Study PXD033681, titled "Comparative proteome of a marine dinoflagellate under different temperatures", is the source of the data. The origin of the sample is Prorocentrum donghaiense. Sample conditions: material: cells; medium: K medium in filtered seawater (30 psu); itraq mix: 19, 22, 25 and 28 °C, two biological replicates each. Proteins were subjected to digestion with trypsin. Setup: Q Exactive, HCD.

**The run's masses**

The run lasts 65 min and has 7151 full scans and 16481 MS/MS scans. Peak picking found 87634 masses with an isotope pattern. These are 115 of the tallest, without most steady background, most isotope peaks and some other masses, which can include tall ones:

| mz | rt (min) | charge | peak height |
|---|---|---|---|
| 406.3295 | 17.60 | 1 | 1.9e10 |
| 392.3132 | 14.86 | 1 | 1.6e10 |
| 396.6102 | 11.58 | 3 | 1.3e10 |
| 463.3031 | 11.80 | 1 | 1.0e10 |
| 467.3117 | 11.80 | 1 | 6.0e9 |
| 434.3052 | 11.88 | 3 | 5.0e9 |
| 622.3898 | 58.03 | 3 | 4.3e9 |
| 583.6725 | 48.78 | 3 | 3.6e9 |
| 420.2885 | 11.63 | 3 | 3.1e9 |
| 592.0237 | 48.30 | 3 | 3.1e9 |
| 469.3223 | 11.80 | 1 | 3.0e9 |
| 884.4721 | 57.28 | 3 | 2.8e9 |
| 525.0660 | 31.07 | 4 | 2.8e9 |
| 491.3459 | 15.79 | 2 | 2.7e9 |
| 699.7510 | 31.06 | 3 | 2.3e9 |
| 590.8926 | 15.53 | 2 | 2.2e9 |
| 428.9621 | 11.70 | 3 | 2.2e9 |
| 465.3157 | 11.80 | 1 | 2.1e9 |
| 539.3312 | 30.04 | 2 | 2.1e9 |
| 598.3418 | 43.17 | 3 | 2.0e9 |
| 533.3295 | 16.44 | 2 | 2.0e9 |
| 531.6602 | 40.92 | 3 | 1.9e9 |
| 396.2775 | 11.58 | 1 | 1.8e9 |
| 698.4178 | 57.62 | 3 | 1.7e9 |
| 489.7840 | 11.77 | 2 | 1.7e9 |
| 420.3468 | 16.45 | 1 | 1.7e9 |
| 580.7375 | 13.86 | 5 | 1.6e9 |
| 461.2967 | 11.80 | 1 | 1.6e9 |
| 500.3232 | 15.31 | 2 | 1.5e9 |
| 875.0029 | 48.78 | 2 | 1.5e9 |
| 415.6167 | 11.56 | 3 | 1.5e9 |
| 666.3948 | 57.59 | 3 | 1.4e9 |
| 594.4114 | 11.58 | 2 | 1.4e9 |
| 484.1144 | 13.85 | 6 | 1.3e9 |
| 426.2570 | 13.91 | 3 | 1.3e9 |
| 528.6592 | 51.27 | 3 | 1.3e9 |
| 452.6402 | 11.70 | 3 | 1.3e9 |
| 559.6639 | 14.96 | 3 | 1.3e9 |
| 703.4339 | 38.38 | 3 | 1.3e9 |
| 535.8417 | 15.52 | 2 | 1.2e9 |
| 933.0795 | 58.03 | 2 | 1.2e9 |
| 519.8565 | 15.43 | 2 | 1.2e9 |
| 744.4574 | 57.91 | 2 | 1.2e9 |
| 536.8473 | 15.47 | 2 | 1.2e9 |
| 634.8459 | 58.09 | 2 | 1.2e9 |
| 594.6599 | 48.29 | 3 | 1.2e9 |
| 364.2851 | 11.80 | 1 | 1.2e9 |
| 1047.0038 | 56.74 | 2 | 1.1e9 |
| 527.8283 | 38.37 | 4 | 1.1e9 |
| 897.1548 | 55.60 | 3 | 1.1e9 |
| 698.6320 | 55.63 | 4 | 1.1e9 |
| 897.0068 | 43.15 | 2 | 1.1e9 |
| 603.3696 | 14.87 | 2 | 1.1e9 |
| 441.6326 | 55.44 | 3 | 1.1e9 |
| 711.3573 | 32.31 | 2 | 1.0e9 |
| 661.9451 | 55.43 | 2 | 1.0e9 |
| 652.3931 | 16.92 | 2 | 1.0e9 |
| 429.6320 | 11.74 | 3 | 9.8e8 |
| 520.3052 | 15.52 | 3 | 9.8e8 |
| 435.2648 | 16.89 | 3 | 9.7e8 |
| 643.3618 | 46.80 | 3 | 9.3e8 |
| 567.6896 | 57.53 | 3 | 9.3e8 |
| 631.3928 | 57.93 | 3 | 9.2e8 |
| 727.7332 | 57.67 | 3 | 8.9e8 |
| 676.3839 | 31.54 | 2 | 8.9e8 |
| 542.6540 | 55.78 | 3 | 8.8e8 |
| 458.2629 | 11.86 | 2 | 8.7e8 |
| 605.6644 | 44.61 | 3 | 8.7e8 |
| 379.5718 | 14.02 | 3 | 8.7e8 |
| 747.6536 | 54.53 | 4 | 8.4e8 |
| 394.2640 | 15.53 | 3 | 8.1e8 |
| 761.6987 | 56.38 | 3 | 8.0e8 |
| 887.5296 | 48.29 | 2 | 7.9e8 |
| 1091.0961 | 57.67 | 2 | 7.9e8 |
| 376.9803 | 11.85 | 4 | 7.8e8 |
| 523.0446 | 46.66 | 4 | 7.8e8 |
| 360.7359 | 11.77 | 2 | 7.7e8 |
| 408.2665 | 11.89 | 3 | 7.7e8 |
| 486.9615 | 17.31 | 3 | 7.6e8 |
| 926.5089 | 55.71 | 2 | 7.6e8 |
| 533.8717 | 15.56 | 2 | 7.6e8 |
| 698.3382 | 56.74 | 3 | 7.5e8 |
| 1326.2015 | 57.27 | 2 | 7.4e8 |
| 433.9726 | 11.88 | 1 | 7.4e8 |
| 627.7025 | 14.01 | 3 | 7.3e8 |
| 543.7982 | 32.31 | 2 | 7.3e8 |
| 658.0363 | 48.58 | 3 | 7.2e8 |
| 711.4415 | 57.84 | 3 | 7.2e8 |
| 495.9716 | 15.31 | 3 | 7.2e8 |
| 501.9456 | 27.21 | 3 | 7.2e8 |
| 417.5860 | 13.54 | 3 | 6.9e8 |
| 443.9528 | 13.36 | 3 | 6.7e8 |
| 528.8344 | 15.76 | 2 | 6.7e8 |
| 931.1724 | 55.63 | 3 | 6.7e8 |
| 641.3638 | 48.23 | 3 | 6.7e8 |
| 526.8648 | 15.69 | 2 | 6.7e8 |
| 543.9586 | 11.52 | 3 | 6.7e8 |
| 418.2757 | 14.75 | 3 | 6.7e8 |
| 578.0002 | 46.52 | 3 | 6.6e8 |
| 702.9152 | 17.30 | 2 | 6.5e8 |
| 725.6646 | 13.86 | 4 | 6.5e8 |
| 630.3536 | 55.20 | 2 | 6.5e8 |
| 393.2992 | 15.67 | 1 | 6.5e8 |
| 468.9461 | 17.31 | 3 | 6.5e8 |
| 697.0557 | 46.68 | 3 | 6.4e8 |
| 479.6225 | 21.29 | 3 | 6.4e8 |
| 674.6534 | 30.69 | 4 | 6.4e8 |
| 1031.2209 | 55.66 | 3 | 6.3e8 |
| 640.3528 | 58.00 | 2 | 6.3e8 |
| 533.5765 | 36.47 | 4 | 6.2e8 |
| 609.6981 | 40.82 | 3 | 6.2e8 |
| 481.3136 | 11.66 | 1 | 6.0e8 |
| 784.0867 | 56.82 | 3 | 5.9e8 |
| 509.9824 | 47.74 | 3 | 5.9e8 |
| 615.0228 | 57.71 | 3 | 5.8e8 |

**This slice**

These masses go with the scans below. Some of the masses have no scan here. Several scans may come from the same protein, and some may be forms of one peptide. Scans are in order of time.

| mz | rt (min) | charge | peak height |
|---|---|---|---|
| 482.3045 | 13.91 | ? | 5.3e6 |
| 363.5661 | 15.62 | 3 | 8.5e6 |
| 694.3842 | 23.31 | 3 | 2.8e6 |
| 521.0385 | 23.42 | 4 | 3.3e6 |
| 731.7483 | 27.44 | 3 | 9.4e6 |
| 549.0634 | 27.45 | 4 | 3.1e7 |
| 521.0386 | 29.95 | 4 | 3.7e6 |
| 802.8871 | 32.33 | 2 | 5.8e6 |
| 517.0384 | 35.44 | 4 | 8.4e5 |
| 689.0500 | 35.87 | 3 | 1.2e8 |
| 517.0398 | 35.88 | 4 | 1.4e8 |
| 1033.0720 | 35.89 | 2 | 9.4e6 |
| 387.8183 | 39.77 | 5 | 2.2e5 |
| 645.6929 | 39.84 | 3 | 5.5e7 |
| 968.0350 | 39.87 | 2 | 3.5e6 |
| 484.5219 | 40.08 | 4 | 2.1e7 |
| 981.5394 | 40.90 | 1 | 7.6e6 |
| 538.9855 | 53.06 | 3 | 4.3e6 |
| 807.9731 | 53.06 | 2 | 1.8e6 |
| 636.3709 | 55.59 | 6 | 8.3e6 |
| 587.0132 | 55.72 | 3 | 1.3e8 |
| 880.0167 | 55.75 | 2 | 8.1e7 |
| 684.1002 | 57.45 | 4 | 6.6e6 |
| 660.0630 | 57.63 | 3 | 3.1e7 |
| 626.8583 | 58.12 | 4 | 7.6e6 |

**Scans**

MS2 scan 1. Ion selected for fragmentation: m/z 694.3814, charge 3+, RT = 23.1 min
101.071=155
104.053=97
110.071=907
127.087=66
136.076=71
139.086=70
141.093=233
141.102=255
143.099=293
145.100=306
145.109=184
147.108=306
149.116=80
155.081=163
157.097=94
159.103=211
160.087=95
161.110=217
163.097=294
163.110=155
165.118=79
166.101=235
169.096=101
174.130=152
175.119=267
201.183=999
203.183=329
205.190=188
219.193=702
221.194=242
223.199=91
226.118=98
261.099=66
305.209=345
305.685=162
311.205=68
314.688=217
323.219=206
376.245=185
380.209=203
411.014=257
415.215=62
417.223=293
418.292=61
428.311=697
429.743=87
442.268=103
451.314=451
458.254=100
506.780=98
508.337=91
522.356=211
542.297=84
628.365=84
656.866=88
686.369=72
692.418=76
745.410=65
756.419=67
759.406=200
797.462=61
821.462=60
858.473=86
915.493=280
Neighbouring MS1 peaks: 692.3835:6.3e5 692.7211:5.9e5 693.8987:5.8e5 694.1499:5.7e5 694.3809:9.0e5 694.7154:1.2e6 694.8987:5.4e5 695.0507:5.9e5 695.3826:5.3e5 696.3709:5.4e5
Fragment assignments:
* 451.31 = y1 +K[iTRAQ8plex]
* 522.36 = y2 +A
* 756.42 = y4 +SM[Oxidation]
* 442.27 = b1 +[iTRAQ8plex]-H
* 628.37 = b3 +SV
* 314.69 = b3 2+
* 759.41 = b4 +M
* 380.21 = b4 2+
* 858.47 = b5 +V
* 429.74 = b5 2+
* 915.49 = b6 +G
* 458.25 = b6 2+
* 506.78 = b7 2+ +P
* 542.30 = b8 2+ +A
* 692.42 = y4-CH4SO
* 821.46 = y5-CH4SO
* 305.69 = b3-H2O 2+
* 226.12 = internal GPA
* 104.05 = M immonium
* 110.07 = H immonium
* 305.21 = whole tag
Peptide: [iTRAQ8plex]-HSVMVGPALESM[Oxidation]AK[iTRAQ8plex]
Confidence: firm
Next best: none close
From: Caffeoyl-CoA O-methyltransferase (PCOR1329_LOCUS10927, A0ABN9QDI3, Prorocentrum cordatum)

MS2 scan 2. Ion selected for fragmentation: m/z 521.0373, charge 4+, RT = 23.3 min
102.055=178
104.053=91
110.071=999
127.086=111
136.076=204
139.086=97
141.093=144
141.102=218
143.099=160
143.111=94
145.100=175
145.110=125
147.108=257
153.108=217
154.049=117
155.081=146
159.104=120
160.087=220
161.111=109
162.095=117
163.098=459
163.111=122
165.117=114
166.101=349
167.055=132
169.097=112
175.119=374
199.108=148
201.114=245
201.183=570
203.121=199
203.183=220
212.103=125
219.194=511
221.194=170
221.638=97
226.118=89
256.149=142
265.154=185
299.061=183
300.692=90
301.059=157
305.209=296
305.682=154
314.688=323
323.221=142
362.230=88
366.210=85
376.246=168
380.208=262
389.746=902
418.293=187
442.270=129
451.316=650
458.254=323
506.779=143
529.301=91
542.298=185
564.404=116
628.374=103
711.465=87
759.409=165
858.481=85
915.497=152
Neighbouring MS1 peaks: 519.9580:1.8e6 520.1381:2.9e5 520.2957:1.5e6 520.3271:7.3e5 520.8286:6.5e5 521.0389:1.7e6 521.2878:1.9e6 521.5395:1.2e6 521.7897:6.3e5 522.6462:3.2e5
Same neutral mass as scan 1, at another charge and at about the same time. Recurring here: that scan's b4, b4 2+, b5, b6, b6 2+, b7 2+, b8 2+ and y1.
Fragment assignments:
* 451.32 = y1 +K[iTRAQ8plex]
* 442.27 = b1 +[iTRAQ8plex]-H
* 221.64 = b1 2+
* 529.30 = b2 +S
* 265.15 = b2 2+
* 628.37 = b3 +V
* 314.69 = b3 2+
* 759.41 = b4 +M
* 380.21 = b4 2+
* 858.48 = b5 +V
* 915.50 = b6 +G
* 458.25 = b6 2+
* 506.78 = b7 2+ +P
* 542.30 = b8 2+ +A
* 256.15 = b2-H2O 2+
* 305.68 = b3-H2O 2+
* 226.12 = internal GPA
* 102.06 = E immonium
* 104.05 = M immonium
* 110.07 = H immonium
* 305.21 = whole tag
Peptide: [iTRAQ8plex]-HSVMVGPALESM[Oxidation]AK[iTRAQ8plex]
Confidence: firm
Next best: none close
From: Caffeoyl-CoA O-methyltransferase (PCOR1329_LOCUS10927, A0ABN9QDI3, Prorocentrum cordatum)

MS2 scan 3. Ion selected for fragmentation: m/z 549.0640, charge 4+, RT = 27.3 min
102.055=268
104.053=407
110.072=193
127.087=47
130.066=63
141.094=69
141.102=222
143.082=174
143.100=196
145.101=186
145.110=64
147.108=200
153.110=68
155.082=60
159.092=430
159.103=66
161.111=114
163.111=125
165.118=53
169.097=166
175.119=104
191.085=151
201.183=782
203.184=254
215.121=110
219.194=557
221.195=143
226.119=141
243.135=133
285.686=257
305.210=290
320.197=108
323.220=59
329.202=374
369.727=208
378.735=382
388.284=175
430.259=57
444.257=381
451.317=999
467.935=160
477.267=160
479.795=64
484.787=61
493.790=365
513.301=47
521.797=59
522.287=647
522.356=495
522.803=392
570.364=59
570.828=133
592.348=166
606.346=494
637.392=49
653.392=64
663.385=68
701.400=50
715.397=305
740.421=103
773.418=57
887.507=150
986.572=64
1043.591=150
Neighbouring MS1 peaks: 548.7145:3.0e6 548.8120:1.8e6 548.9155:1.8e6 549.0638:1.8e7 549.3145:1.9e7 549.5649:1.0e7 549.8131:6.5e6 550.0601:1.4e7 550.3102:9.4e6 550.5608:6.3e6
Fragment assignments:
* 451.32 = y1 +K[iTRAQ8plex]
* 522.36 = y2 +A
* 653.39 = y3 +M
* 740.42 = y4 +S
* 570.36 = b2 +K[iTRAQ8plex]H
* 285.69 = b2 2+
* 329.20 = b3 2+ +S
* 378.74 = b4 2+ +V
* 887.51 = b5 +M
* 444.26 = b5 2+
* 986.57 = b6 +V
* 493.79 = b6 2+
* 1043.59 = b7 +G
* 570.83 = b8 2+ +P
* 606.35 = b9 2+ +A
* 320.20 = b3-H2O 2+
* 369.73 = b4-H2O 2+
* 484.79 = b6-H2O 2+
* 513.30 = b7-H2O 2+
* 127.09 = internal GP-CO
* 141.10 = internal PA-CO
* 155.08 = internal GP
* 169.10 = internal PA
* 226.12 = internal GPA
* 243.14 = internal LE
* 102.06 = E immonium
* 104.05 = M immonium
* 110.07 = H immonium
* 305.21 = whole tag
Peptide: K[iTRAQ8plex]HSVMVGPALESMAK[iTRAQ8plex]
Confidence: tentative
Next best: [iTRAQ8plex]-KHSVMVGPALESMAK[iTRAQ8plex] - tentative
The site of the modification is ambiguous.
From: Caffeoyl-CoA O-methyltransferase (PCOR1329_LOCUS10927, A0ABN9QDI3, Prorocentrum cordatum)

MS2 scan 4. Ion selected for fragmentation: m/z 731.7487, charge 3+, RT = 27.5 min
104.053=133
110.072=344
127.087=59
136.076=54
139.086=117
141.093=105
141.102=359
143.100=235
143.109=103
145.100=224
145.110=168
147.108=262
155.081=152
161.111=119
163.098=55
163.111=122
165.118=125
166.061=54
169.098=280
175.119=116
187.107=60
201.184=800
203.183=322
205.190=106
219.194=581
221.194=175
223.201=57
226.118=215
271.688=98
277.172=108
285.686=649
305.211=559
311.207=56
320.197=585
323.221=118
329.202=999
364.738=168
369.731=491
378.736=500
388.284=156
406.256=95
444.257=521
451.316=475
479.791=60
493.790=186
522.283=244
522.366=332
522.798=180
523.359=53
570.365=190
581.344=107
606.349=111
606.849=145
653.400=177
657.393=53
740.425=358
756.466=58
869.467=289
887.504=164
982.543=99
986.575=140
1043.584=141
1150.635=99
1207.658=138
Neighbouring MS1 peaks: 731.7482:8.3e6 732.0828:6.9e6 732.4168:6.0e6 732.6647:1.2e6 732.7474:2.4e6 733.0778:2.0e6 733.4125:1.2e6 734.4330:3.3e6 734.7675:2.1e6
Fragment assignments:
* 451.32 = y1 +K[iTRAQ8plex]
* 653.40 = y3 +MA
* 740.43 = y4 +S
* 869.47 = y5 +E
* 982.54 = y6 +L
* 1150.64 = y8 +PA
* 1207.66 = y9 +G
* 570.37 = b2 +[iTRAQ8plex]-KH
* 285.69 = b2 2+
* 657.39 = b3 +S
* 329.20 = b3 2+
* 756.47 = b4 +V
* 378.74 = b4 2+
* 887.50 = b5 +M
* 444.26 = b5 2+
* 986.58 = b6 +V
* 493.79 = b6 2+
* 1043.58 = b7 +G
* 606.35 = b9 2+ +PA
* 277.17 = b2-NH3 2+
* 320.20 = b3-H2O 2+
* 369.73 = b4-H2O 2+
* 127.09 = internal GP-CO
* 141.10 = internal PA-CO
* 155.08 = internal GP
* 169.10 = internal PA
* 187.11 = internal SV
* 226.12 = internal GPA
* 104.05 = M immonium
* 110.07 = H immonium
* 305.21 = whole tag
* 606.85 = b9 2+ isotope
Peptide: [iTRAQ8plex]-KHSVMVGPALESMAK[iTRAQ8plex]
Confidence: fair
Next best: K[iTRAQ8plex]HSVMVGPALESMAK[iTRAQ8plex] - speculative
The site of the modification is ambiguous.
From: Caffeoyl-CoA O-methyltransferase (PCOR1329_LOCUS10927, A0ABN9QDI3, Prorocentrum cordatum)

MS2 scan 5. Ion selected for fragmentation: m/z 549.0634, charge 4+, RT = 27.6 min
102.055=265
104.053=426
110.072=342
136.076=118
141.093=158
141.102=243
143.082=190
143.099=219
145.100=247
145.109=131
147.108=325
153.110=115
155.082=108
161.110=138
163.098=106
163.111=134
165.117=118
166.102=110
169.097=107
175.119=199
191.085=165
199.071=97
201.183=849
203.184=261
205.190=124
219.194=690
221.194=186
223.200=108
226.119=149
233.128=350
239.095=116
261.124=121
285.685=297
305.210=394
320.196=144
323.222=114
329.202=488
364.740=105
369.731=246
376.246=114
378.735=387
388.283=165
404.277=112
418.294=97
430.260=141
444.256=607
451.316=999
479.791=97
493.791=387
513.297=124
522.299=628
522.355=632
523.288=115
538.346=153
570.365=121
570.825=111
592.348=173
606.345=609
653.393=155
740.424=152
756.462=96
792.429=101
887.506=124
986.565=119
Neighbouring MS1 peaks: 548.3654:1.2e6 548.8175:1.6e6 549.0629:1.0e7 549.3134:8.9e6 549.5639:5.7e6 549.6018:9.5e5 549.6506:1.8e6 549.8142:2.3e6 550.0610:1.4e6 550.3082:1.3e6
Fragment assignments:
* 451.32 = y1 +K[iTRAQ8plex]
* 522.36 = y2 +A
* 653.39 = y3 +M
* 740.42 = y4 +S
* 570.37 = b2 +[iTRAQ8plex]-KH
* 285.69 = b2 2+
* 329.20 = b3 2+ +S
* 756.46 = b4 +V
* 378.74 = b4 2+
* 887.51 = b5 +M
* 444.26 = b5 2+
* 986.57 = b6 +V
* 493.79 = b6 2+
* 522.30 = b7 2+ +G
* 570.83 = b8 2+ +P
* 606.35 = b9 2+ +A
* 320.20 = b3-H2O 2+
* 369.73 = b4-H2O 2+
* 513.30 = b7-H2O 2+
* 141.10 = internal PA-CO
* 155.08 = internal GP
* 169.10 = internal PA
* 226.12 = internal GPA
* 102.06 = E immonium
* 104.05 = M immonium
* 110.07 = H immonium
* 305.21 = whole tag
Peptide: [iTRAQ8plex]-KHSVMVGPALESMAK[iTRAQ8plex]
Confidence: tentative
Next best: K[iTRAQ8plex]HSVMVGPALESMAK[iTRAQ8plex] - tentative
The site of the modification is ambiguous.
From: Caffeoyl-CoA O-methyltransferase (PCOR1329_LOCUS10927, A0ABN9QDI3, Prorocentrum cordatum)

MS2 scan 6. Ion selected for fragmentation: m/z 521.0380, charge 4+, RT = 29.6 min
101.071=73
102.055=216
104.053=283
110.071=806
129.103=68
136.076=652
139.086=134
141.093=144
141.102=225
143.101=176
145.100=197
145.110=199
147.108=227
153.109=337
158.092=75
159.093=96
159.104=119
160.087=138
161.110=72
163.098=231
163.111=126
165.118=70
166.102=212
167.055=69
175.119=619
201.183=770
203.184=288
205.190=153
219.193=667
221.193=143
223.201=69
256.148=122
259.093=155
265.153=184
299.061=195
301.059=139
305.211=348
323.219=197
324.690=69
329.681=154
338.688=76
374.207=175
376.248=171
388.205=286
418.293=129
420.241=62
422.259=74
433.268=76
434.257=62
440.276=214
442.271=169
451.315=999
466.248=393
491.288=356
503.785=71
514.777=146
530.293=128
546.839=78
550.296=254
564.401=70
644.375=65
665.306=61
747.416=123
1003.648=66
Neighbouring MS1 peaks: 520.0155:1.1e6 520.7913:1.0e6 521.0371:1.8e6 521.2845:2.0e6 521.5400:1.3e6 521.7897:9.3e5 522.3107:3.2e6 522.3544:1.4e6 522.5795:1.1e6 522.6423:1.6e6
Same precursor as scan 2, but 6 min later. A modification may sit on another residue here, which would move the fragments between the two sites. The peaks in common include that scan's b1, b2 2+ and y1.
Fragment assignments:
* 451.32 = y1 +K[iTRAQ8plex]
* 442.27 = b1 +[iTRAQ8plex]-H
* 265.15 = b2 2+ +S
* 388.21 = b4 2+ +VM[Oxidation]
* 466.25 = b6 2+ +VG
* 514.78 = b7 2+ +P
* 550.30 = b8 2+ +A
* 256.15 = b2-H2O 2+
* 102.06 = E immonium
* 104.05 = M immonium
* 110.07 = H immonium
* 305.21 = whole tag
Peptide: [iTRAQ8plex]-HSVM[Oxidation]VGPALESMAK[iTRAQ8plex]
Confidence: firm
Next best: none close
From: Caffeoyl-CoA O-methyltransferase (PCOR1329_LOCUS10927, A0ABN9QDI3, Prorocentrum cordatum)

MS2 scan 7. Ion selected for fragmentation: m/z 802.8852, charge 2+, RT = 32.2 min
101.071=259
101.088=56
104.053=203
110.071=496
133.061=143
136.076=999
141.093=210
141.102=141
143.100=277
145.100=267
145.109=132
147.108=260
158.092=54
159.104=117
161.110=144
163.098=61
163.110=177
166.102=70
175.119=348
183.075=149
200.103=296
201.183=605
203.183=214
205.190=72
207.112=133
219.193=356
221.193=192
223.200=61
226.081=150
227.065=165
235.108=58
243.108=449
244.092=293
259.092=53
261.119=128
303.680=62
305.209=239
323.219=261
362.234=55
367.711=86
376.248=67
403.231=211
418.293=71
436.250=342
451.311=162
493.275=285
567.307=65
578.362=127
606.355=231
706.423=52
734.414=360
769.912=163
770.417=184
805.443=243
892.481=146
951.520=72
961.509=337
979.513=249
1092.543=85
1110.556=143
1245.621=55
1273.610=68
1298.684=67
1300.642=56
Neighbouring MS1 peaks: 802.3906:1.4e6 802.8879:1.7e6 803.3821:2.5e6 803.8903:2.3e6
Fragment assignments:
* 133.06 = y1 +N
* 261.12 = y2 +Q
* 436.25 = b1 +[iTRAQ8plex]-M
* 493.28 = b2 +G
* 606.36 = b3 +L
* 734.41 = b4 +Q
* 805.44 = b5 +A
* 892.48 = b6 +S
* 979.51 = b7 +S
* 1110.56 = b8 +M
* 1273.61 = b9 +Y
* 243.11 = y2-H2O
* 244.09 = y2-NH3
* 961.51 = b7-H2O
* 1092.54 = b8-H2O
* 578.36 = a3
* 706.42 = a4
* 951.52 = a7
* 1245.62 = a9
* 101.07 = Q immonium
* 104.05 = M immonium
* 136.08 = Y immonium
* 305.21 = whole tag
Peptide: [iTRAQ8plex]-MGLQASSMYAQN
Confidence: firm
Next best: none close
From: proton-translocating NAD(P)(+) transhydrogenase (PCOR1329_LOCUS42004, A0ABN9TVK8, Prorocentrum cordatum)

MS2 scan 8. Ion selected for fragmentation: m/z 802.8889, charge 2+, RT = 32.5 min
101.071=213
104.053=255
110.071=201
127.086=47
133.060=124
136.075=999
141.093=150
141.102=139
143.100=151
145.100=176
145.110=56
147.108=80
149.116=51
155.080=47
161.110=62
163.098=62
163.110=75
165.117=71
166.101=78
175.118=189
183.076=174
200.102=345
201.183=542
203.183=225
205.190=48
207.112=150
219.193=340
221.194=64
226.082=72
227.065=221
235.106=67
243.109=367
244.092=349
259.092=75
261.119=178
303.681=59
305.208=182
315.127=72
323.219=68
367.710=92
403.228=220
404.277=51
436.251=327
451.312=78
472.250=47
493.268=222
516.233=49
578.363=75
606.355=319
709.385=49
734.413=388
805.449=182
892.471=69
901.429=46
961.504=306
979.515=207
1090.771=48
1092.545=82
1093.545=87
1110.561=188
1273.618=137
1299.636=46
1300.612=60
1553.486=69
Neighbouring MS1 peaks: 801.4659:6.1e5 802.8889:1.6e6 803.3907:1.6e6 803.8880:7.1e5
The same precursor as scan 7 and at about the same time. Shared peaks include that scan's b3, b4, b5, b7, b8, b9, y1 and y2.
Fragment assignments:
* 133.06 = y1 +N
* 261.12 = y2 +Q
* 436.25 = b1 +[iTRAQ8plex]-M
* 493.27 = b2 +G
* 606.36 = b3 +L
* 734.41 = b4 +Q
* 805.45 = b5 +A
* 979.52 = b7 +SS
* 1110.56 = b8 +M
* 1273.62 = b9 +Y
* 243.11 = y2-H2O
* 244.09 = y2-NH3
* 315.13 = y3-NH3
* 961.50 = b7-H2O
* 1092.55 = b8-H2O
* 578.36 = a3
* 200.10 = internal QA
* 207.11 = internal YA-CO
* 235.11 = internal YA
* 101.07 = Q immonium
* 104.05 = M immonium
* 136.08 = Y immonium
* 1093.55 = b8-H2O isotope
Peptide: [iTRAQ8plex]-MGLQASSMYAQN
Confidence: firm
Next best: none close
From: proton-translocating NAD(P)(+) transhydrogenase (PCOR1329_LOCUS42004, A0ABN9TVK8, Prorocentrum cordatum)

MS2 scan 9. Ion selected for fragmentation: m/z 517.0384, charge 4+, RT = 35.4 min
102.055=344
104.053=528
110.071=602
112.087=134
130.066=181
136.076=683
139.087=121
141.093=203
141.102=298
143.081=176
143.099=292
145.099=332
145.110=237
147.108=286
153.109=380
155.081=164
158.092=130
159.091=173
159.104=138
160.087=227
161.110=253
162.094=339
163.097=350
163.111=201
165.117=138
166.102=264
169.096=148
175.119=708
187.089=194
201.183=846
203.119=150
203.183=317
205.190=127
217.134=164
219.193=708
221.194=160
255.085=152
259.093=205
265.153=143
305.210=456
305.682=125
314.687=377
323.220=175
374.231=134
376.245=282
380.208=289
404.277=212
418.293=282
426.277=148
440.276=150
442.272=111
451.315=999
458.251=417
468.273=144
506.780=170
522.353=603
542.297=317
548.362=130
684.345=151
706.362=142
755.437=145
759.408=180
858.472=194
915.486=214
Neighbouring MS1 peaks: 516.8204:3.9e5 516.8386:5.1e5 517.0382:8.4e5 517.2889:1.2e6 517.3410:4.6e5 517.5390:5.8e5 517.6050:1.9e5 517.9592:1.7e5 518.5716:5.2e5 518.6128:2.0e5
Against scan 2, this peptide measures about 16.00 Da lighter. The peaks in common include that scan's b4, b4 2+, b5, b6, b6 2+, b7 2+, b8 2+ and y1.
Fragment assignments:
* 451.32 = y1 +K[iTRAQ8plex]
* 522.35 = y2 +A
* 442.27 = b1 +[iTRAQ8plex]-H
* 265.15 = b2 2+ +S
* 314.69 = b3 2+ +V
* 759.41 = b4 +M
* 380.21 = b4 2+
* 858.47 = b5 +V
* 915.49 = b6 +G
* 458.25 = b6 2+
* 506.78 = b7 2+ +P
* 542.30 = b8 2+ +A
* 305.68 = b3-H2O 2+
* 102.06 = E immonium
* 104.05 = M immonium
* 110.07 = H immonium
* 305.21 = whole tag
Peptide: [iTRAQ8plex]-HSVMVGPALESMAK[iTRAQ8plex]
Confidence: firm
Next best: none close
From: Caffeoyl-CoA O-methyltransferase (PCOR1329_LOCUS10927, A0ABN9QDI3, Prorocentrum cordatum)

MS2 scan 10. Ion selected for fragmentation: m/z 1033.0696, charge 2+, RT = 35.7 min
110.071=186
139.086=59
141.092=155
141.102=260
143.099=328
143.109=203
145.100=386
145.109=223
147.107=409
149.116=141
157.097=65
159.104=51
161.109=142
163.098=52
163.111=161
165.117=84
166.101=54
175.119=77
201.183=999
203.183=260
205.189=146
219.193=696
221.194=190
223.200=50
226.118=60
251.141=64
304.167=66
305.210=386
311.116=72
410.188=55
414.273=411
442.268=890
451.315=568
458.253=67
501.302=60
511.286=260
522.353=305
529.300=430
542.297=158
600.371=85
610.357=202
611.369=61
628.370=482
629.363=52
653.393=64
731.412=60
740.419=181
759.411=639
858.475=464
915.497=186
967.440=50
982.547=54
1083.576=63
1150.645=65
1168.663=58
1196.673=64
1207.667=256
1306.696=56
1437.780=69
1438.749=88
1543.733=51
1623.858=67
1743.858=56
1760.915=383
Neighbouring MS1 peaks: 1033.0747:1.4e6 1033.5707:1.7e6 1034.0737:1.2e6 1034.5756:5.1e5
The same neutral mass as scan 9, at another charge and at about the same time. The peaks in common include that scan's b1, b4, b5, b6, b8 2+, y1 and y2.
Fragment assignments:
* 451.32 = y1 +K[iTRAQ8plex]
* 522.35 = y2 +A
* 653.39 = y3 +M
* 740.42 = y4 +S
* 982.55 = y6 +LE
* 1150.65 = y8 +PA
* 1207.67 = y9 +G
* 1437.78 = y11 +MV
* 1623.86 = y13 +SV
* 442.27 = b1 +[iTRAQ8plex]-H
* 529.30 = b2 +S
* 628.37 = b3 +V
* 759.41 = b4 +M
* 858.48 = b5 +V
* 915.50 = b6 +G
* 1083.58 = b8 +PA
* 542.30 = b8 2+
* 1196.67 = b9 +L
* 511.29 = b2-H2O
* 610.36 = b3-H2O
* 414.27 = a1
* 501.30 = a2
* 600.37 = a3
* 731.41 = a4
* 157.10 = internal VG
* 226.12 = internal GPA
* 110.07 = H immonium
* 305.21 = whole tag
Peptide: [iTRAQ8plex]-HSVMVGPALESMAK[iTRAQ8plex]
Confidence: firm
Next best: none close
From: Caffeoyl-CoA O-methyltransferase (PCOR1329_LOCUS10927, A0ABN9QDI3, Prorocentrum cordatum)

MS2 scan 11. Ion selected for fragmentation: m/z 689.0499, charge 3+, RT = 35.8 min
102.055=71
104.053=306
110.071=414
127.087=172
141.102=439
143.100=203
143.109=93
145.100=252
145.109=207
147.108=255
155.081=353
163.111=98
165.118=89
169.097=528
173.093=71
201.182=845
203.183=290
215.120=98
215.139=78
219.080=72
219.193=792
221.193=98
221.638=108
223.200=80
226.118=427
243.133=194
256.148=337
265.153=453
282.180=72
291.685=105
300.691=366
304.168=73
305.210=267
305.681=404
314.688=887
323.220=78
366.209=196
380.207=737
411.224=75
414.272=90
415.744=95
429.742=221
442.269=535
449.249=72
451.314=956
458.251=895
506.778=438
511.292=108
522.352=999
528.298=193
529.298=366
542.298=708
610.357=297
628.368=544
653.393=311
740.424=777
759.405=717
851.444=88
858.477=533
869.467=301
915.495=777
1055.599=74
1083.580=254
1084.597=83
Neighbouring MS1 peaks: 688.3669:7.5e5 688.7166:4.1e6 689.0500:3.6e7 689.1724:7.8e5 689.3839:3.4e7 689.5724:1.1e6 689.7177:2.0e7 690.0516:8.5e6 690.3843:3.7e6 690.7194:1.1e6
The same neutral mass as scan 10, in a different charge state and at about the same time. The peaks in common include that scan's b5, b6, b8, b8 2+, y1, y2, y3 and y4.
Fragment assignments:
* 451.31 = y1 +K[iTRAQ8plex]
* 522.35 = y2 +A
* 653.39 = y3 +M
* 740.42 = y4 +S
* 869.47 = y5 +E
* 442.27 = b1 +[iTRAQ8plex]-H
* 221.64 = b1 2+
* 529.30 = b2 +S
* 265.15 = b2 2+
* 628.37 = b3 +V
* 314.69 = b3 2+
* 759.41 = b4 +M
* 380.21 = b4 2+
* 858.48 = b5 +V
* 429.74 = b5 2+
* 915.50 = b6 +G
* 458.25 = b6 2+
* 506.78 = b7 2+ +P
* 1083.58 = b8 +A
* 542.30 = b8 2+
* 511.29 = b2-H2O
* 256.15 = b2-H2O 2+
* 610.36 = b3-H2O
* 305.68 = b3-H2O 2+
* 449.25 = b6-H2O 2+
* 414.27 = a1
* 127.09 = internal GP-CO
* 141.10 = internal PA-CO
* 155.08 = internal GP
* 169.10 = internal PA
* 215.14 = internal LE-CO
* 219.08 = internal SM
* 226.12 = internal GPA
* 243.13 = internal LE
* 282.18 = internal PAL
* 411.22 = internal PALE
* 102.06 = E immonium
* 104.05 = M immonium
* 110.07 = H immonium
* 305.21 = whole tag
Peptide: [iTRAQ8plex]-HSVMVGPALESMAK[iTRAQ8plex]
Confidence: firm
Next best: none close
From: Caffeoyl-CoA O-methyltransferase (PCOR1329_LOCUS10927, A0ABN9QDI3, Prorocentrum cordatum)

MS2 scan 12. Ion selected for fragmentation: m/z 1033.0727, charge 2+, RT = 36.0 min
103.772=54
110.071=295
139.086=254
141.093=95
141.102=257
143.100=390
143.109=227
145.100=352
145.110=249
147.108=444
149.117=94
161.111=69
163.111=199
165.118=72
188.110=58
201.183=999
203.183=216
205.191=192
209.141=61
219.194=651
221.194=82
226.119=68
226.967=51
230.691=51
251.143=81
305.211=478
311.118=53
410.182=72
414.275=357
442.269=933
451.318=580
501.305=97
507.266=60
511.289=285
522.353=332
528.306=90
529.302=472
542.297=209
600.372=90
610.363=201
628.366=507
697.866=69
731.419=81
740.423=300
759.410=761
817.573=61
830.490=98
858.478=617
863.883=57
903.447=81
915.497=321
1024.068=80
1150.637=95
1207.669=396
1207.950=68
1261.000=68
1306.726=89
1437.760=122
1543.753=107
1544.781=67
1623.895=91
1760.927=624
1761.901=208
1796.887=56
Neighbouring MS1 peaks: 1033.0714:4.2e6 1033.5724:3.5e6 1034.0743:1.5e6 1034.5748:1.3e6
Same neutral mass as scan 11, in a different charge state and at about the same time. Shared peaks include scan 11's b3, b4, b5, b6, b8 2+, y1, y2 and y4.
Fragment assignments:
* 451.32 = y1 +K[iTRAQ8plex]
* 522.35 = y2 +A
* 740.42 = y4 +SM
* 1150.64 = y8
* 1207.67 = y9 +G
* 1306.73 = y10 +V
* 1437.76 = y11 +M
* 442.27 = b1 +[iTRAQ8plex]-H
* 529.30 = b2 +S
* 628.37 = b3 +V
* 759.41 = b4 +M
* 858.48 = b5 +V
* 915.50 = b6 +G
* 542.30 = b8 2+ +PA
* 511.29 = b2-H2O
* 610.36 = b3-H2O
* 697.87 = b11-H2O 2+
* 414.28 = a1
* 501.31 = a2
* 600.37 = a3
* 731.42 = a4
* 1024.07 = parent-H2O 2+
* 226.12 = internal GPA
* 110.07 = H immonium
* 305.21 = whole tag
Peptide: [iTRAQ8plex]-HSVMVGPALESMAK[iTRAQ8plex]
Confidence: firm
Next best: none close
From: Caffeoyl-CoA O-methyltransferase (PCOR1329_LOCUS10927, A0ABN9QDI3, Prorocentrum cordatum)

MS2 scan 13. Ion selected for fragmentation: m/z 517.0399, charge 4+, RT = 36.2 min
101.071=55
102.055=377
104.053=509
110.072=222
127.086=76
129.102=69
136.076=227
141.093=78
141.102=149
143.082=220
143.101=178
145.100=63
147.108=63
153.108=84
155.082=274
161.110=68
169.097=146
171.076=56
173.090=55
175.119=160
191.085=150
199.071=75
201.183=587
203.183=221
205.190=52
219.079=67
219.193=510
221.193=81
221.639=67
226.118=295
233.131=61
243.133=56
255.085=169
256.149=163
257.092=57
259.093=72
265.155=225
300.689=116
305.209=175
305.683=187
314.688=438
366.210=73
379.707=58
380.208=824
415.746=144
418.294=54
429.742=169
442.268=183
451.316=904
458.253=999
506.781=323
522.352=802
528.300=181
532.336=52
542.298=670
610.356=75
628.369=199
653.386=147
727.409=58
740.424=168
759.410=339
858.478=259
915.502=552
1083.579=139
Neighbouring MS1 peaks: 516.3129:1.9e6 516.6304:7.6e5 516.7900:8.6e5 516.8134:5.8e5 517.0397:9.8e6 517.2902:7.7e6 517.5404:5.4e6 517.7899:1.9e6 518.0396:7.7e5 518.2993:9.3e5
The same neutral mass as scan 12, in a different charge state and at about the same time. Shared peaks include scan 12's b3, b4, b5, b6, b8 2+, y1, y2 and y4.
Fragment assignments:
* 451.32 = y1 +K[iTRAQ8plex]
* 522.35 = y2 +A
* 740.42 = y4 +SM
* 442.27 = b1 +[iTRAQ8plex]-H
* 221.64 = b1 2+
* 265.16 = b2 2+ +S
* 628.37 = b3 +V
* 314.69 = b3 2+
* 759.41 = b4 +M
* 380.21 = b4 2+
* 858.48 = b5 +V
* 429.74 = b5 2+
* 915.50 = b6 +G
* 458.25 = b6 2+
* 506.78 = b7 2+ +P
* 1083.58 = b8 +A
* 542.30 = b8 2+
* 256.15 = b2-H2O 2+
* 610.36 = b3-H2O
* 305.68 = b3-H2O 2+
* 127.09 = internal GP-CO
* 141.10 = internal PA-CO
* 155.08 = internal GP
* 169.10 = internal PA
* 191.09 = internal SM-CO
* 219.08 = internal SM
* 226.12 = internal GPA
* 243.13 = internal LE
* 102.06 = E immonium
* 104.05 = M immonium
* 110.07 = H immonium
* 305.21 = whole tag
Peptide: [iTRAQ8plex]-HSVMVGPALESMAK[iTRAQ8plex]
Confidence: firm
Next best: none close
From: Caffeoyl-CoA O-methyltransferase (PCOR1329_LOCUS10927, A0ABN9QDI3, Prorocentrum cordatum)

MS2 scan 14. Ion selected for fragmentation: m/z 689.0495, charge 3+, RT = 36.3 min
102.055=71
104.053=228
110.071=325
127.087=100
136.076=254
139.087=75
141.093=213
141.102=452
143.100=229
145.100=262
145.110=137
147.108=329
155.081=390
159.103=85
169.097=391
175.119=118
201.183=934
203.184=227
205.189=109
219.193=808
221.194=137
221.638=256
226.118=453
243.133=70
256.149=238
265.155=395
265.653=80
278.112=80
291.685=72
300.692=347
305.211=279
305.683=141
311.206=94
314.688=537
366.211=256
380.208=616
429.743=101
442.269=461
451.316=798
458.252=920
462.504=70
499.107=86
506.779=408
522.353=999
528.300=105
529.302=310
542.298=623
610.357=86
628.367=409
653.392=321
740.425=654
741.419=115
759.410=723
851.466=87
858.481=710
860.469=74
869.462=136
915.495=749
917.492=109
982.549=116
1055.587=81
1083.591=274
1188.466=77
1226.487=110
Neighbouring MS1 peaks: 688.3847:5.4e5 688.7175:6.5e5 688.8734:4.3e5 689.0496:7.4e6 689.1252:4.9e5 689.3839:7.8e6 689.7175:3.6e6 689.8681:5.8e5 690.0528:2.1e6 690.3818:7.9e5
Same precursor as scan 11. Shared peaks include that scan's b7 2+, b8, b8 2+, y1, y2, y3, y4 and y5.
Fragment assignments:
* 451.32 = y1 +K[iTRAQ8plex]
* 522.35 = y2 +A
* 653.39 = y3 +M
* 740.43 = y4 +S
* 869.46 = y5 +E
* 982.55 = y6 +L
* 442.27 = b1 +[iTRAQ8plex]-H
* 221.64 = b1 2+
* 529.30 = b2 +S
* 265.16 = b2 2+
* 628.37 = b3 +V
* 314.69 = b3 2+
* 759.41 = b4 +M
* 380.21 = b4 2+
* 858.48 = b5 +V
* 429.74 = b5 2+
* 915.50 = b6 +G
* 458.25 = b6 2+
* 506.78 = b7 2+ +P
* 1083.59 = b8 +A
* 542.30 = b8 2+
* 256.15 = b2-H2O 2+
* 610.36 = b3-H2O
* 305.68 = b3-H2O 2+
* 1055.59 = a8
* 127.09 = internal GP-CO
* 141.10 = internal PA-CO
* 155.08 = internal GP
* 169.10 = internal PA
* 226.12 = internal GPA
* 243.13 = internal LE
* 102.06 = E immonium
* 104.05 = M immonium
* 110.07 = H immonium
* 305.21 = whole tag
Peptide: [iTRAQ8plex]-HSVMVGPALESMAK[iTRAQ8plex]
Confidence: firm
Next best: none close
From: Caffeoyl-CoA O-methyltransferase (PCOR1329_LOCUS10927, A0ABN9QDI3, Prorocentrum cordatum)

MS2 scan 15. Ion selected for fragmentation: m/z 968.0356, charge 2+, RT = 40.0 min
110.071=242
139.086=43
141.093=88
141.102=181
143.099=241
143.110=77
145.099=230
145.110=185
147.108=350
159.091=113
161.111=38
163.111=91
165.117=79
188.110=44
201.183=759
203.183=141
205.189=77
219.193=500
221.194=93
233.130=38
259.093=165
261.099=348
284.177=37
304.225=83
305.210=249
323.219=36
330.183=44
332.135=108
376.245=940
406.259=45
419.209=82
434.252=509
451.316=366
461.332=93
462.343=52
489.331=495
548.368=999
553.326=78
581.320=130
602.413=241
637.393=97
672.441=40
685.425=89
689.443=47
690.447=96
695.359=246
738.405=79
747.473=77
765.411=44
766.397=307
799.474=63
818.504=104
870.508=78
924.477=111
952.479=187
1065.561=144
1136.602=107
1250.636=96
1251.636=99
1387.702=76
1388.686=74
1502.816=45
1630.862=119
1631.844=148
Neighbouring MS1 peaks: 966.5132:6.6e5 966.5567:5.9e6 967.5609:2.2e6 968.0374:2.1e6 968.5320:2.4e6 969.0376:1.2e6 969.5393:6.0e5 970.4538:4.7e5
Fragment assignments:
* 451.32 = y1 +K[iTRAQ8plex]
* 548.37 = y2 +P
* 685.43 = y3 +H
* 799.47 = y4 +N
* 870.51 = y5 +A
* 434.25 = b1 +[iTRAQ8plex]-E
* 581.32 = b2 +F
* 695.36 = b3 +N
* 766.40 = b4 +A
* 952.48 = b5 +W
* 1065.56 = b6 +L
* 1136.60 = b7 +A
* 1250.64 = b8 +N
* 1387.70 = b9 +H
* 406.26 = a1
* 553.33 = a2
* 738.41 = a4
* 924.48 = a5
* 110.07 = H immonium
* 159.09 = W immonium
* 305.21 = whole tag
* 1251.64 = b8 isotope
Peptide: [iTRAQ8plex]-EFNAWLANHPK[iTRAQ8plex]
Confidence: firm
Next best: none close
From: Caffeoyl-CoA O-methyltransferase (PCOR1329_LOCUS10927, A0ABN9QDI3, Prorocentrum cordatum)

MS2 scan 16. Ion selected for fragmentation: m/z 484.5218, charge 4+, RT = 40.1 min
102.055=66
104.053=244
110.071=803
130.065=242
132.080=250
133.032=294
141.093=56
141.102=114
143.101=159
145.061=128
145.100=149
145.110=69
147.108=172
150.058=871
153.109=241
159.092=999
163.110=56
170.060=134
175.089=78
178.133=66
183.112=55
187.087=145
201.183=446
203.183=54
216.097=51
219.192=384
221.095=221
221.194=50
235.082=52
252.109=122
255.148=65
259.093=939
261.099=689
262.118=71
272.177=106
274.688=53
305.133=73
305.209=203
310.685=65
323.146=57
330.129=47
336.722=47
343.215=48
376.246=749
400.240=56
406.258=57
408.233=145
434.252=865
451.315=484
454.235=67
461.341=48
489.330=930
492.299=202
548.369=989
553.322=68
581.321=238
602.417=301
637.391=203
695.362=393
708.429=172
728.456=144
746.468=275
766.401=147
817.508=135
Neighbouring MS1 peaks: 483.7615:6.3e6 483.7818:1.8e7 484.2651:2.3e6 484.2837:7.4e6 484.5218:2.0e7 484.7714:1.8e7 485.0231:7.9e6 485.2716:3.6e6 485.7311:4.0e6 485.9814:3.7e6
The same neutral mass as scan 15, at another charge and at about the same time. Shared peaks include scan 15's b1, b2, b3, b4, y1 and y2.
Fragment assignments:
* 451.32 = y1 +K[iTRAQ8plex]
* 548.37 = y2 +P
* 274.69 = y2 2+
* 343.22 = y3 2+ +H
* 400.24 = y4 2+ +N
* 492.30 = y6 2+ +LA
* 434.25 = b1 +[iTRAQ8plex]-E
* 581.32 = b2 +F
* 695.36 = b3 +N
* 766.40 = b4 +A
* 406.26 = a1
* 553.32 = a2
* 323.15 = internal ANH
* 102.06 = E immonium
* 110.07 = H immonium
* 159.09 = W immonium
* 305.21 = whole tag
Peptide: [iTRAQ8plex]-EFNAWLANHPK[iTRAQ8plex]
Confidence: firm
Next best: none close
From: Caffeoyl-CoA O-methyltransferase (PCOR1329_LOCUS10927, A0ABN9QDI3, Prorocentrum cordatum)

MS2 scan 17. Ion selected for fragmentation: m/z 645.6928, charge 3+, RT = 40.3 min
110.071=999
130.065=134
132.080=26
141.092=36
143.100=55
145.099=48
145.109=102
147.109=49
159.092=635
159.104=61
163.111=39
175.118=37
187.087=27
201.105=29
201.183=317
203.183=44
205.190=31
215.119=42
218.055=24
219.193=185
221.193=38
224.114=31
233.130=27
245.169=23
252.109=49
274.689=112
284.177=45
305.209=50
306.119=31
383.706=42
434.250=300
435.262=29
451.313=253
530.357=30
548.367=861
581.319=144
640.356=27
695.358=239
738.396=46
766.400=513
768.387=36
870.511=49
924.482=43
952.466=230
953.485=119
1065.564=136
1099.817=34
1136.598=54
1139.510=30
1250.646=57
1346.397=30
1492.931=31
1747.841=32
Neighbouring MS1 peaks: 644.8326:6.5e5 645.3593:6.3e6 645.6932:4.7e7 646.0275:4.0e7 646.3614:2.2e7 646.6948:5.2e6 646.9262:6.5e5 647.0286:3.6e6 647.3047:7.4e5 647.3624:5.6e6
The same neutral mass as scan 15, in a different charge state and at about the same time. Recurring here: scan 15's b4, b5, b6, b7, b8, y1, y2 and y5.
Fragment assignments:
* 451.31 = y1 +K[iTRAQ8plex]
* 548.37 = y2 +P
* 274.69 = y2 2+
* 870.51 = y5 +ANH
* 434.25 = b1 +[iTRAQ8plex]-E
* 581.32 = b2 +F
* 695.36 = b3 +N
* 766.40 = b4 +A
* 952.47 = b5 +W
* 1065.56 = b6 +L
* 1136.60 = b7 +A
* 1250.65 = b8 +N
* 530.36 = y2-H2O
* 924.48 = a5
* 224.11 = internal NH-CO
* 252.11 = internal NH
* 110.07 = H immonium
* 159.09 = W immonium
* 305.21 = whole tag
Peptide: [iTRAQ8plex]-EFNAWLANHPK[iTRAQ8plex]
Confidence: firm
Next best: none close
From: Caffeoyl-CoA O-methyltransferase (PCOR1329_LOCUS10927, A0ABN9QDI3, Prorocentrum cordatum)

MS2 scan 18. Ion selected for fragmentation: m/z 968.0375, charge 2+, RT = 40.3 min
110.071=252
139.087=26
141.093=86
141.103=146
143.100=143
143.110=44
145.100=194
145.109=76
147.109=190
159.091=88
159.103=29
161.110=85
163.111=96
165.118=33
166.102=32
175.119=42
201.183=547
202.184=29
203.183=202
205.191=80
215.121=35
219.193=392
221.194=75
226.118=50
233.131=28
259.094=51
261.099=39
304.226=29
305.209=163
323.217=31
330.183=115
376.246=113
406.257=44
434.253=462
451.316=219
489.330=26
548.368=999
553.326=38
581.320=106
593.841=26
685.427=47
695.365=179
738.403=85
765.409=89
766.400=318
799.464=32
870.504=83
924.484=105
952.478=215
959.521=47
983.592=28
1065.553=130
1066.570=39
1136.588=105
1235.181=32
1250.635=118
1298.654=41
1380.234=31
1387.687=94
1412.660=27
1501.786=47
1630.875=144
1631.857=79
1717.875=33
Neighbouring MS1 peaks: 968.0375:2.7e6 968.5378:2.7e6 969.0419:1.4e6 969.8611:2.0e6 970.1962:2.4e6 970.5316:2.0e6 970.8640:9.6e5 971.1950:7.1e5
Same neutral mass as scan 16, in a different charge state and at about the same time. The peaks in common include scan 16's b1, b2, b3, b4, y1 and y2.
Fragment assignments:
* 451.32 = y1 +K[iTRAQ8plex]
* 548.37 = y2 +P
* 685.43 = y3 +H
* 799.46 = y4 +N
* 870.50 = y5 +A
* 983.59 = y6 +L
* 434.25 = b1 +[iTRAQ8plex]-E
* 581.32 = b2 +F
* 695.37 = b3 +N
* 766.40 = b4 +A
* 952.48 = b5 +W
* 1065.55 = b6 +L
* 1136.59 = b7 +A
* 1250.64 = b8 +N
* 1387.69 = b9 +H
* 406.26 = a1
* 553.33 = a2
* 738.40 = a4
* 924.48 = a5
* 959.52 = parent-NH3 2+
* 110.07 = H immonium
* 159.09 = W immonium
* 305.21 = whole tag
Peptide: [iTRAQ8plex]-EFNAWLANHPK[iTRAQ8plex]
Confidence: firm
Next best: none close
From: Caffeoyl-CoA O-methyltransferase (PCOR1329_LOCUS10927, A0ABN9QDI3, Prorocentrum cordatum)

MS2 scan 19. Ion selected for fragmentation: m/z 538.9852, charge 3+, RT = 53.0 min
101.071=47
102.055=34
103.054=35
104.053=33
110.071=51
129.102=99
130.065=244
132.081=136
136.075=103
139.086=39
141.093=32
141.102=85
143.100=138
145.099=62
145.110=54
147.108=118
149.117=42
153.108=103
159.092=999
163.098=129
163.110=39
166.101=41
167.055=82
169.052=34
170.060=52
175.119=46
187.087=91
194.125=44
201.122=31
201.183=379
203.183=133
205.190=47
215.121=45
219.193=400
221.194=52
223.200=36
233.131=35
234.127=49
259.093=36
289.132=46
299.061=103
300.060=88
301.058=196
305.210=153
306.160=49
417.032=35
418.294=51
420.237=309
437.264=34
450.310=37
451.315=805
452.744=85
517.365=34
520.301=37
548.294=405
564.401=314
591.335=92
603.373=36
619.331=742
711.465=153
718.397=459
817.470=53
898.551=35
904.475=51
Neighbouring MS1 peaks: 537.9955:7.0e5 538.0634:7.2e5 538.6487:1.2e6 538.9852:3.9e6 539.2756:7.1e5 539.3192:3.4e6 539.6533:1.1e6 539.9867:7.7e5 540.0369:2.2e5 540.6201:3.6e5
Fragment assignments:
* 451.32 = y1 +K[iTRAQ8plex]
* 564.40 = y2 +L
* 711.47 = y3 +F
* 420.24 = b1 +[iTRAQ8plex]-D
* 548.29 = b2 +Q
* 619.33 = b3 +A
* 718.40 = b4 +V
* 904.48 = b5 +W
* 520.30 = a2
* 591.34 = a3
* 101.07 = Q immonium
* 159.09 = W immonium
* 305.21 = whole tag
Peptide: [iTRAQ8plex]-DQAVWFLK[iTRAQ8plex]
Confidence: firm
Next best: none close
From: Protein kinase domain-containing protein (PCOR1329_LOCUS14338, A0ABN9QRT3, Prorocentrum cordatum)

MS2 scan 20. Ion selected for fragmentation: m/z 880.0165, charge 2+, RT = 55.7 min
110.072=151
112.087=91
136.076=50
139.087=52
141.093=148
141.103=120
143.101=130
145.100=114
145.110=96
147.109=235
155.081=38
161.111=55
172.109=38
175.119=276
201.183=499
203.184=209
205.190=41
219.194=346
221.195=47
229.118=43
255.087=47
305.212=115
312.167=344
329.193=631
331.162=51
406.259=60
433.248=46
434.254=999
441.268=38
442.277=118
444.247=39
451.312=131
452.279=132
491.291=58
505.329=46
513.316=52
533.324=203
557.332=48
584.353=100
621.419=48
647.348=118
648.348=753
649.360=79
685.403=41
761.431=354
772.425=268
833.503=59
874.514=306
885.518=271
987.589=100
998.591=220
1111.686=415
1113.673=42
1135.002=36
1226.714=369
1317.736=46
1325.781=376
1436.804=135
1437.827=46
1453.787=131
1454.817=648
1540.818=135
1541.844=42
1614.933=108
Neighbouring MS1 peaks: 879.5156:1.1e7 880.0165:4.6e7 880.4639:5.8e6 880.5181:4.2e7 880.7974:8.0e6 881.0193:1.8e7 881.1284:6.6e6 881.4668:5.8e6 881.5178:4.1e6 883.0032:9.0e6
Fragment assignments:
* 175.12 = y1 +R
* 329.19 = y3 +PG
* 442.28 = y4 +I
* 513.32 = y5 +A
* 584.35 = y6 +A
* 685.40 = y7 +T
* 772.43 = y8 +S
* 885.52 = y9 +I
* 998.59 = y10 +I
* 1111.69 = y11 +I
* 1226.71 = y12 +D
* 1325.78 = y13 +V
* 434.25 = b1 +[iTRAQ8plex]-E
* 533.32 = b2 +V
* 648.35 = b3 +D
* 761.43 = b4 +I
* 874.51 = b5 +I
* 987.59 = b6 +I
* 1317.74 = b10
* 312.17 = y3-NH3
* 491.29 = y10-NH3 2+
* 406.26 = a1
* 505.33 = a2
* 155.08 = internal PG
* 229.12 = internal DI
* 331.16 = internal STAA
* 441.27 = internal VDII
* 112.09 = R-NH3 immonium
* 305.21 = whole tag
Peptide: [iTRAQ8plex]-EVDIIISTAAIPGR
Confidence: firm
Next best: none close
From: proton-translocating NAD(P)(+) transhydrogenase (PCOR1329_LOCUS42004, A0ABN9TVK8, Prorocentrum cordatum)

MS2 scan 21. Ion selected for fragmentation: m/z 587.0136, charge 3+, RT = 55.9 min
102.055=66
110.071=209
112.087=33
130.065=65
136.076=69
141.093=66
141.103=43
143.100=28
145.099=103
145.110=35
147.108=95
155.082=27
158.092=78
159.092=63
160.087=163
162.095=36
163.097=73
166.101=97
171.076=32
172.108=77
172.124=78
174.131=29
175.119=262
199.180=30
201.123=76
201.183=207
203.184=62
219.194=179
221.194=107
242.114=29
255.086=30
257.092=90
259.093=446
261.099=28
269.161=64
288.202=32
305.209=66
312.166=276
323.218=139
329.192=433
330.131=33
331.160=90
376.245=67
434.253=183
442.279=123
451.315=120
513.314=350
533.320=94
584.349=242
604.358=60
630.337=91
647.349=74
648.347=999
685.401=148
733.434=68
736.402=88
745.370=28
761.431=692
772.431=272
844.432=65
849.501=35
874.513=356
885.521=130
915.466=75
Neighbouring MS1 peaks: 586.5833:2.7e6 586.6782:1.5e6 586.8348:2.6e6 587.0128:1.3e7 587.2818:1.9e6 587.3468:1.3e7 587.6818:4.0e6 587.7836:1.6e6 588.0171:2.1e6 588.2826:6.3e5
Same neutral mass as scan 20, in a different charge state and at about the same time. The peaks in common include scan 20's y1, y3, y4, y5, y6, y7, y8 and y9.
Fragment assignments:
* 175.12 = y1 +R
* 329.19 = y3 +PG
* 442.28 = y4 +I
* 513.31 = y5 +A
* 584.35 = y6 +A
* 685.40 = y7 +T
* 772.43 = y8 +S
* 885.52 = y9 +I
* 434.25 = b1 +[iTRAQ8plex]-E
* 533.32 = b2 +V
* 648.35 = b3 +D
* 761.43 = b4 +I
* 874.51 = b5 +I
* 158.09 = y1-NH3
* 312.17 = y3-NH3
* 630.34 = b3-H2O
* 733.43 = a4
* 155.08 = internal PG
* 201.12 = internal IS
* 331.16 = internal STAA
* 102.06 = E immonium
* 112.09 = R-NH3 immonium
Peptide: [iTRAQ8plex]-EVDIIISTAAIPGR
Confidence: firm
Next best: none close
From: proton-translocating NAD(P)(+) transhydrogenase (PCOR1329_LOCUS42004, A0ABN9TVK8, Prorocentrum cordatum)

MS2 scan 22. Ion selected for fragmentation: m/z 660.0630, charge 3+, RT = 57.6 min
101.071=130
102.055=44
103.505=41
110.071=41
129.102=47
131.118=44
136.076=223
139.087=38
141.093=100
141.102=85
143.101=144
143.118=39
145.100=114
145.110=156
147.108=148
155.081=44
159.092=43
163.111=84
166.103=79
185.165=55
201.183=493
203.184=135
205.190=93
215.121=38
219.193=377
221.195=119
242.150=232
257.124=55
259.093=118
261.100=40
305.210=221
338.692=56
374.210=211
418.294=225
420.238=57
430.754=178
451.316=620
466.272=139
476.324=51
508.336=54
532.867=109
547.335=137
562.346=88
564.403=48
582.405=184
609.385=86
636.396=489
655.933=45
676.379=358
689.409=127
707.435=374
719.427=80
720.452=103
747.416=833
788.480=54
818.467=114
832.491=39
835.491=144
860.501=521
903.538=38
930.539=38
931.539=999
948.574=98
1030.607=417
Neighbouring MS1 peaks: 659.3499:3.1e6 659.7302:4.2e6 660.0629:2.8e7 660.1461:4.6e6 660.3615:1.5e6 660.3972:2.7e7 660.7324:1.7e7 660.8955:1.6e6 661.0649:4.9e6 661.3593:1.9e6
Fragment assignments:
* 451.32 = y1 +K[iTRAQ8plex]
* 636.40 = y3 +GQ
* 707.44 = y4 +A
* 835.49 = y5 +Q
* 948.57 = y6 +L
* 418.29 = b1 +[iTRAQ8plex]-L
* 547.34 = b2 +E
* 676.38 = b3 +E
* 747.42 = b4 +A
* 860.50 = b5 +L
* 931.54 = b6 +A
* 1030.61 = b7 +V
* 562.35 = y2-NH3
* 818.47 = y5-NH3
* 903.54 = a6
* 242.15 = internal LQ
* 257.12 = internal QAG
* 259.09 = internal EE
* 101.07 = Q immonium
* 102.06 = E immonium
* 305.21 = whole tag
Peptide: [iTRAQ8plex]-LEEALAVLQAGQK[iTRAQ8plex]
Confidence: firm
Next best: none close
From: Uncharacterized protein (PCOR1329_LOCUS31847, A0ABN9SR50, Prorocentrum cordatum)

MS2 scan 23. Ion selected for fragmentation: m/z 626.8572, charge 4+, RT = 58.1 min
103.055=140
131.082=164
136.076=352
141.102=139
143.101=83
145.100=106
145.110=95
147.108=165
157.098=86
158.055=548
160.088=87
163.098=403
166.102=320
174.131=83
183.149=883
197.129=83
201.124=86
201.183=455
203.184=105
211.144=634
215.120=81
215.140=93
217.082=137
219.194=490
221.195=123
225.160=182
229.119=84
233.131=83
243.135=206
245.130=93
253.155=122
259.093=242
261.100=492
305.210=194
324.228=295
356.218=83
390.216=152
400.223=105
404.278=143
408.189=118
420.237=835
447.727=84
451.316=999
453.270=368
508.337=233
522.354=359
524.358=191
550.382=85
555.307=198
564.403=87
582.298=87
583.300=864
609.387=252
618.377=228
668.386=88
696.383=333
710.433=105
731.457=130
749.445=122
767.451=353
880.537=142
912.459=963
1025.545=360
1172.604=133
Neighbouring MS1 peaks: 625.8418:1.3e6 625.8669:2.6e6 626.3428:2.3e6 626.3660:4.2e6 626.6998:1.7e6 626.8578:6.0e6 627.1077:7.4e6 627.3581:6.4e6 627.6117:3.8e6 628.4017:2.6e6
Fragment assignments:
* 451.32 = y1 +K[iTRAQ8plex]
* 522.35 = y2 +A
* 609.39 = y3 +S
* 710.43 = y4 +T
* 767.45 = y5 +G
* 880.54 = y6 +L
* 618.38 = y9 2+ +ILE
* 420.24 = b1 +[iTRAQ8plex]-D
* 583.30 = b2 +Y
* 696.38 = b3 +L
* 912.46 = b5 +TD
* 1025.55 = b6 +L
* 1172.60 = b7 +F
* 749.45 = y5-H2O
* 555.31 = a2
* 668.39 = a3
* 183.15 = internal PI-CO
* 197.13 = internal LT-H2O
* 201.12 = internal DL-CO
* 211.14 = internal PI
* 215.14 = internal LT
* 217.08 = internal TD
* 229.12 = internal DL
* 243.14 = internal LE
* 245.13 = internal FP
* 324.23 = internal PIL
* 356.22 = internal ILE
* 453.27 = internal PILE
* 136.08 = Y immonium
* 305.21 = whole tag
Peptide: [iTRAQ8plex]-DYLTDLFPILELGTSAK[iTRAQ8plex]
Confidence: good
Next best: none close
From: EF-hand domain-containing protein (PCOR1329_LOCUS35103, A0ABN9T379, Prorocentrum cordatum)

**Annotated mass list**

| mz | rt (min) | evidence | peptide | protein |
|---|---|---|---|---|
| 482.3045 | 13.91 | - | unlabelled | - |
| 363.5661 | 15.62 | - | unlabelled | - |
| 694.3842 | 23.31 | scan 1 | [iTRAQ8plex]-HSVMVGPALESM[Oxidation]AK[iTRAQ8plex] | Caffeoyl-CoA O-methyltransferase (A0ABN9QDI3) |
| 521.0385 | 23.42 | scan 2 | [iTRAQ8plex]-HSVMVGPALESM[Oxidation]AK[iTRAQ8plex] | Caffeoyl-CoA O-methyltransferase (A0ABN9QDI3) |
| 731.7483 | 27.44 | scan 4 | [iTRAQ8plex]-KHSVMVGPALESMAK[iTRAQ8plex] (site uncertain) | Caffeoyl-CoA O-methyltransferase (A0ABN9QDI3) |
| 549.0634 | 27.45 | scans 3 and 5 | K[iTRAQ8plex]HSVMVGPALESMAK[iTRAQ8plex] (site uncertain) | Caffeoyl-CoA O-methyltransferase (A0ABN9QDI3) |
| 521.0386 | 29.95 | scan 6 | [iTRAQ8plex]-HSVM[Oxidation]VGPALESMAK[iTRAQ8plex] | Caffeoyl-CoA O-methyltransferase (A0ABN9QDI3) |
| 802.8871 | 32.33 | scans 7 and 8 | [iTRAQ8plex]-MGLQASSMYAQN | proton-translocating NAD(P)(+) transhydrogenase (A0ABN9TVK8) |
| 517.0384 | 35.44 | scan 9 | [iTRAQ8plex]-HSVMVGPALESMAK[iTRAQ8plex] | Caffeoyl-CoA O-methyltransferase (A0ABN9QDI3) |
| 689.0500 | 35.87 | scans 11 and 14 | [iTRAQ8plex]-HSVMVGPALESMAK[iTRAQ8plex] | Caffeoyl-CoA O-methyltransferase (A0ABN9QDI3) |
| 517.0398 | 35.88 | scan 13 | [iTRAQ8plex]-HSVMVGPALESMAK[iTRAQ8plex] | Caffeoyl-CoA O-methyltransferase (A0ABN9QDI3) |
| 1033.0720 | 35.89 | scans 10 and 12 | [iTRAQ8plex]-HSVMVGPALESMAK[iTRAQ8plex] | Caffeoyl-CoA O-methyltransferase (A0ABN9QDI3) |
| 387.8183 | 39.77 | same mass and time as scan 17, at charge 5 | [iTRAQ8plex]-EFNAWLANHPK[iTRAQ8plex] | Caffeoyl-CoA O-methyltransferase (A0ABN9QDI3) |
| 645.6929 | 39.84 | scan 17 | [iTRAQ8plex]-EFNAWLANHPK[iTRAQ8plex] | Caffeoyl-CoA O-methyltransferase (A0ABN9QDI3) |
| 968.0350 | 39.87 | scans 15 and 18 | [iTRAQ8plex]-EFNAWLANHPK[iTRAQ8plex] | Caffeoyl-CoA O-methyltransferase (A0ABN9QDI3) |
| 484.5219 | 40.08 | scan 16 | [iTRAQ8plex]-EFNAWLANHPK[iTRAQ8plex] | Caffeoyl-CoA O-methyltransferase (A0ABN9QDI3) |
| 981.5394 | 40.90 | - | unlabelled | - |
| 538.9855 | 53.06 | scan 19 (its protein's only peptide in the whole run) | [iTRAQ8plex]-DQAVWFLK[iTRAQ8plex] | Protein kinase domain-containing protein (A0ABN9QRT3) (rests on one peptide) |
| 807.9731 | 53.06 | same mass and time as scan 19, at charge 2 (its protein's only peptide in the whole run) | [iTRAQ8plex]-DQAVWFLK[iTRAQ8plex] | Protein kinase domain-containing protein (A0ABN9QRT3) (rests on one peptide) |
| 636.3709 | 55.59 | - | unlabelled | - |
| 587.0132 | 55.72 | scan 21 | [iTRAQ8plex]-EVDIIISTAAIPGR | proton-translocating NAD(P)(+) transhydrogenase (A0ABN9TVK8) |
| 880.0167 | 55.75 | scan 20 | [iTRAQ8plex]-EVDIIISTAAIPGR | proton-translocating NAD(P)(+) transhydrogenase (A0ABN9TVK8) |
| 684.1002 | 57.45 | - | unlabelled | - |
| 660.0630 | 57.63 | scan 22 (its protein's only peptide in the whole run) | [iTRAQ8plex]-LEEALAVLQAGQK[iTRAQ8plex] | Uncharacterized protein (A0ABN9SR50) (rests on one peptide) |
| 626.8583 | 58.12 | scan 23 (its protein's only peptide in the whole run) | [iTRAQ8plex]-DYLTDLFPILELGTSAK[iTRAQ8plex] | EF-hand domain-containing protein (A0ABN9T379) (rests on one peptide) |

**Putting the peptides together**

- Scans 1, 2, 3, 4, 5, 6, 9, 10, 11, 12, 13, 14, 15, 16, 17 and 18: 3 peptides of Caffeoyl-CoA O-methyltransferase (PCOR1329_LOCUS10927, A0ABN9QDI3, Prorocentrum cordatum). These scans cover residues 223-237 and 307-317 of its 335 residues.
- Scans 7, 8, 20 and 21: 2 peptides of proton-translocating NAD(P)(+) transhydrogenase (PCOR1329_LOCUS42004, A0ABN9TVK8, Prorocentrum cordatum). These scans cover residues 223-236 and 294-305 of its 1292 residues.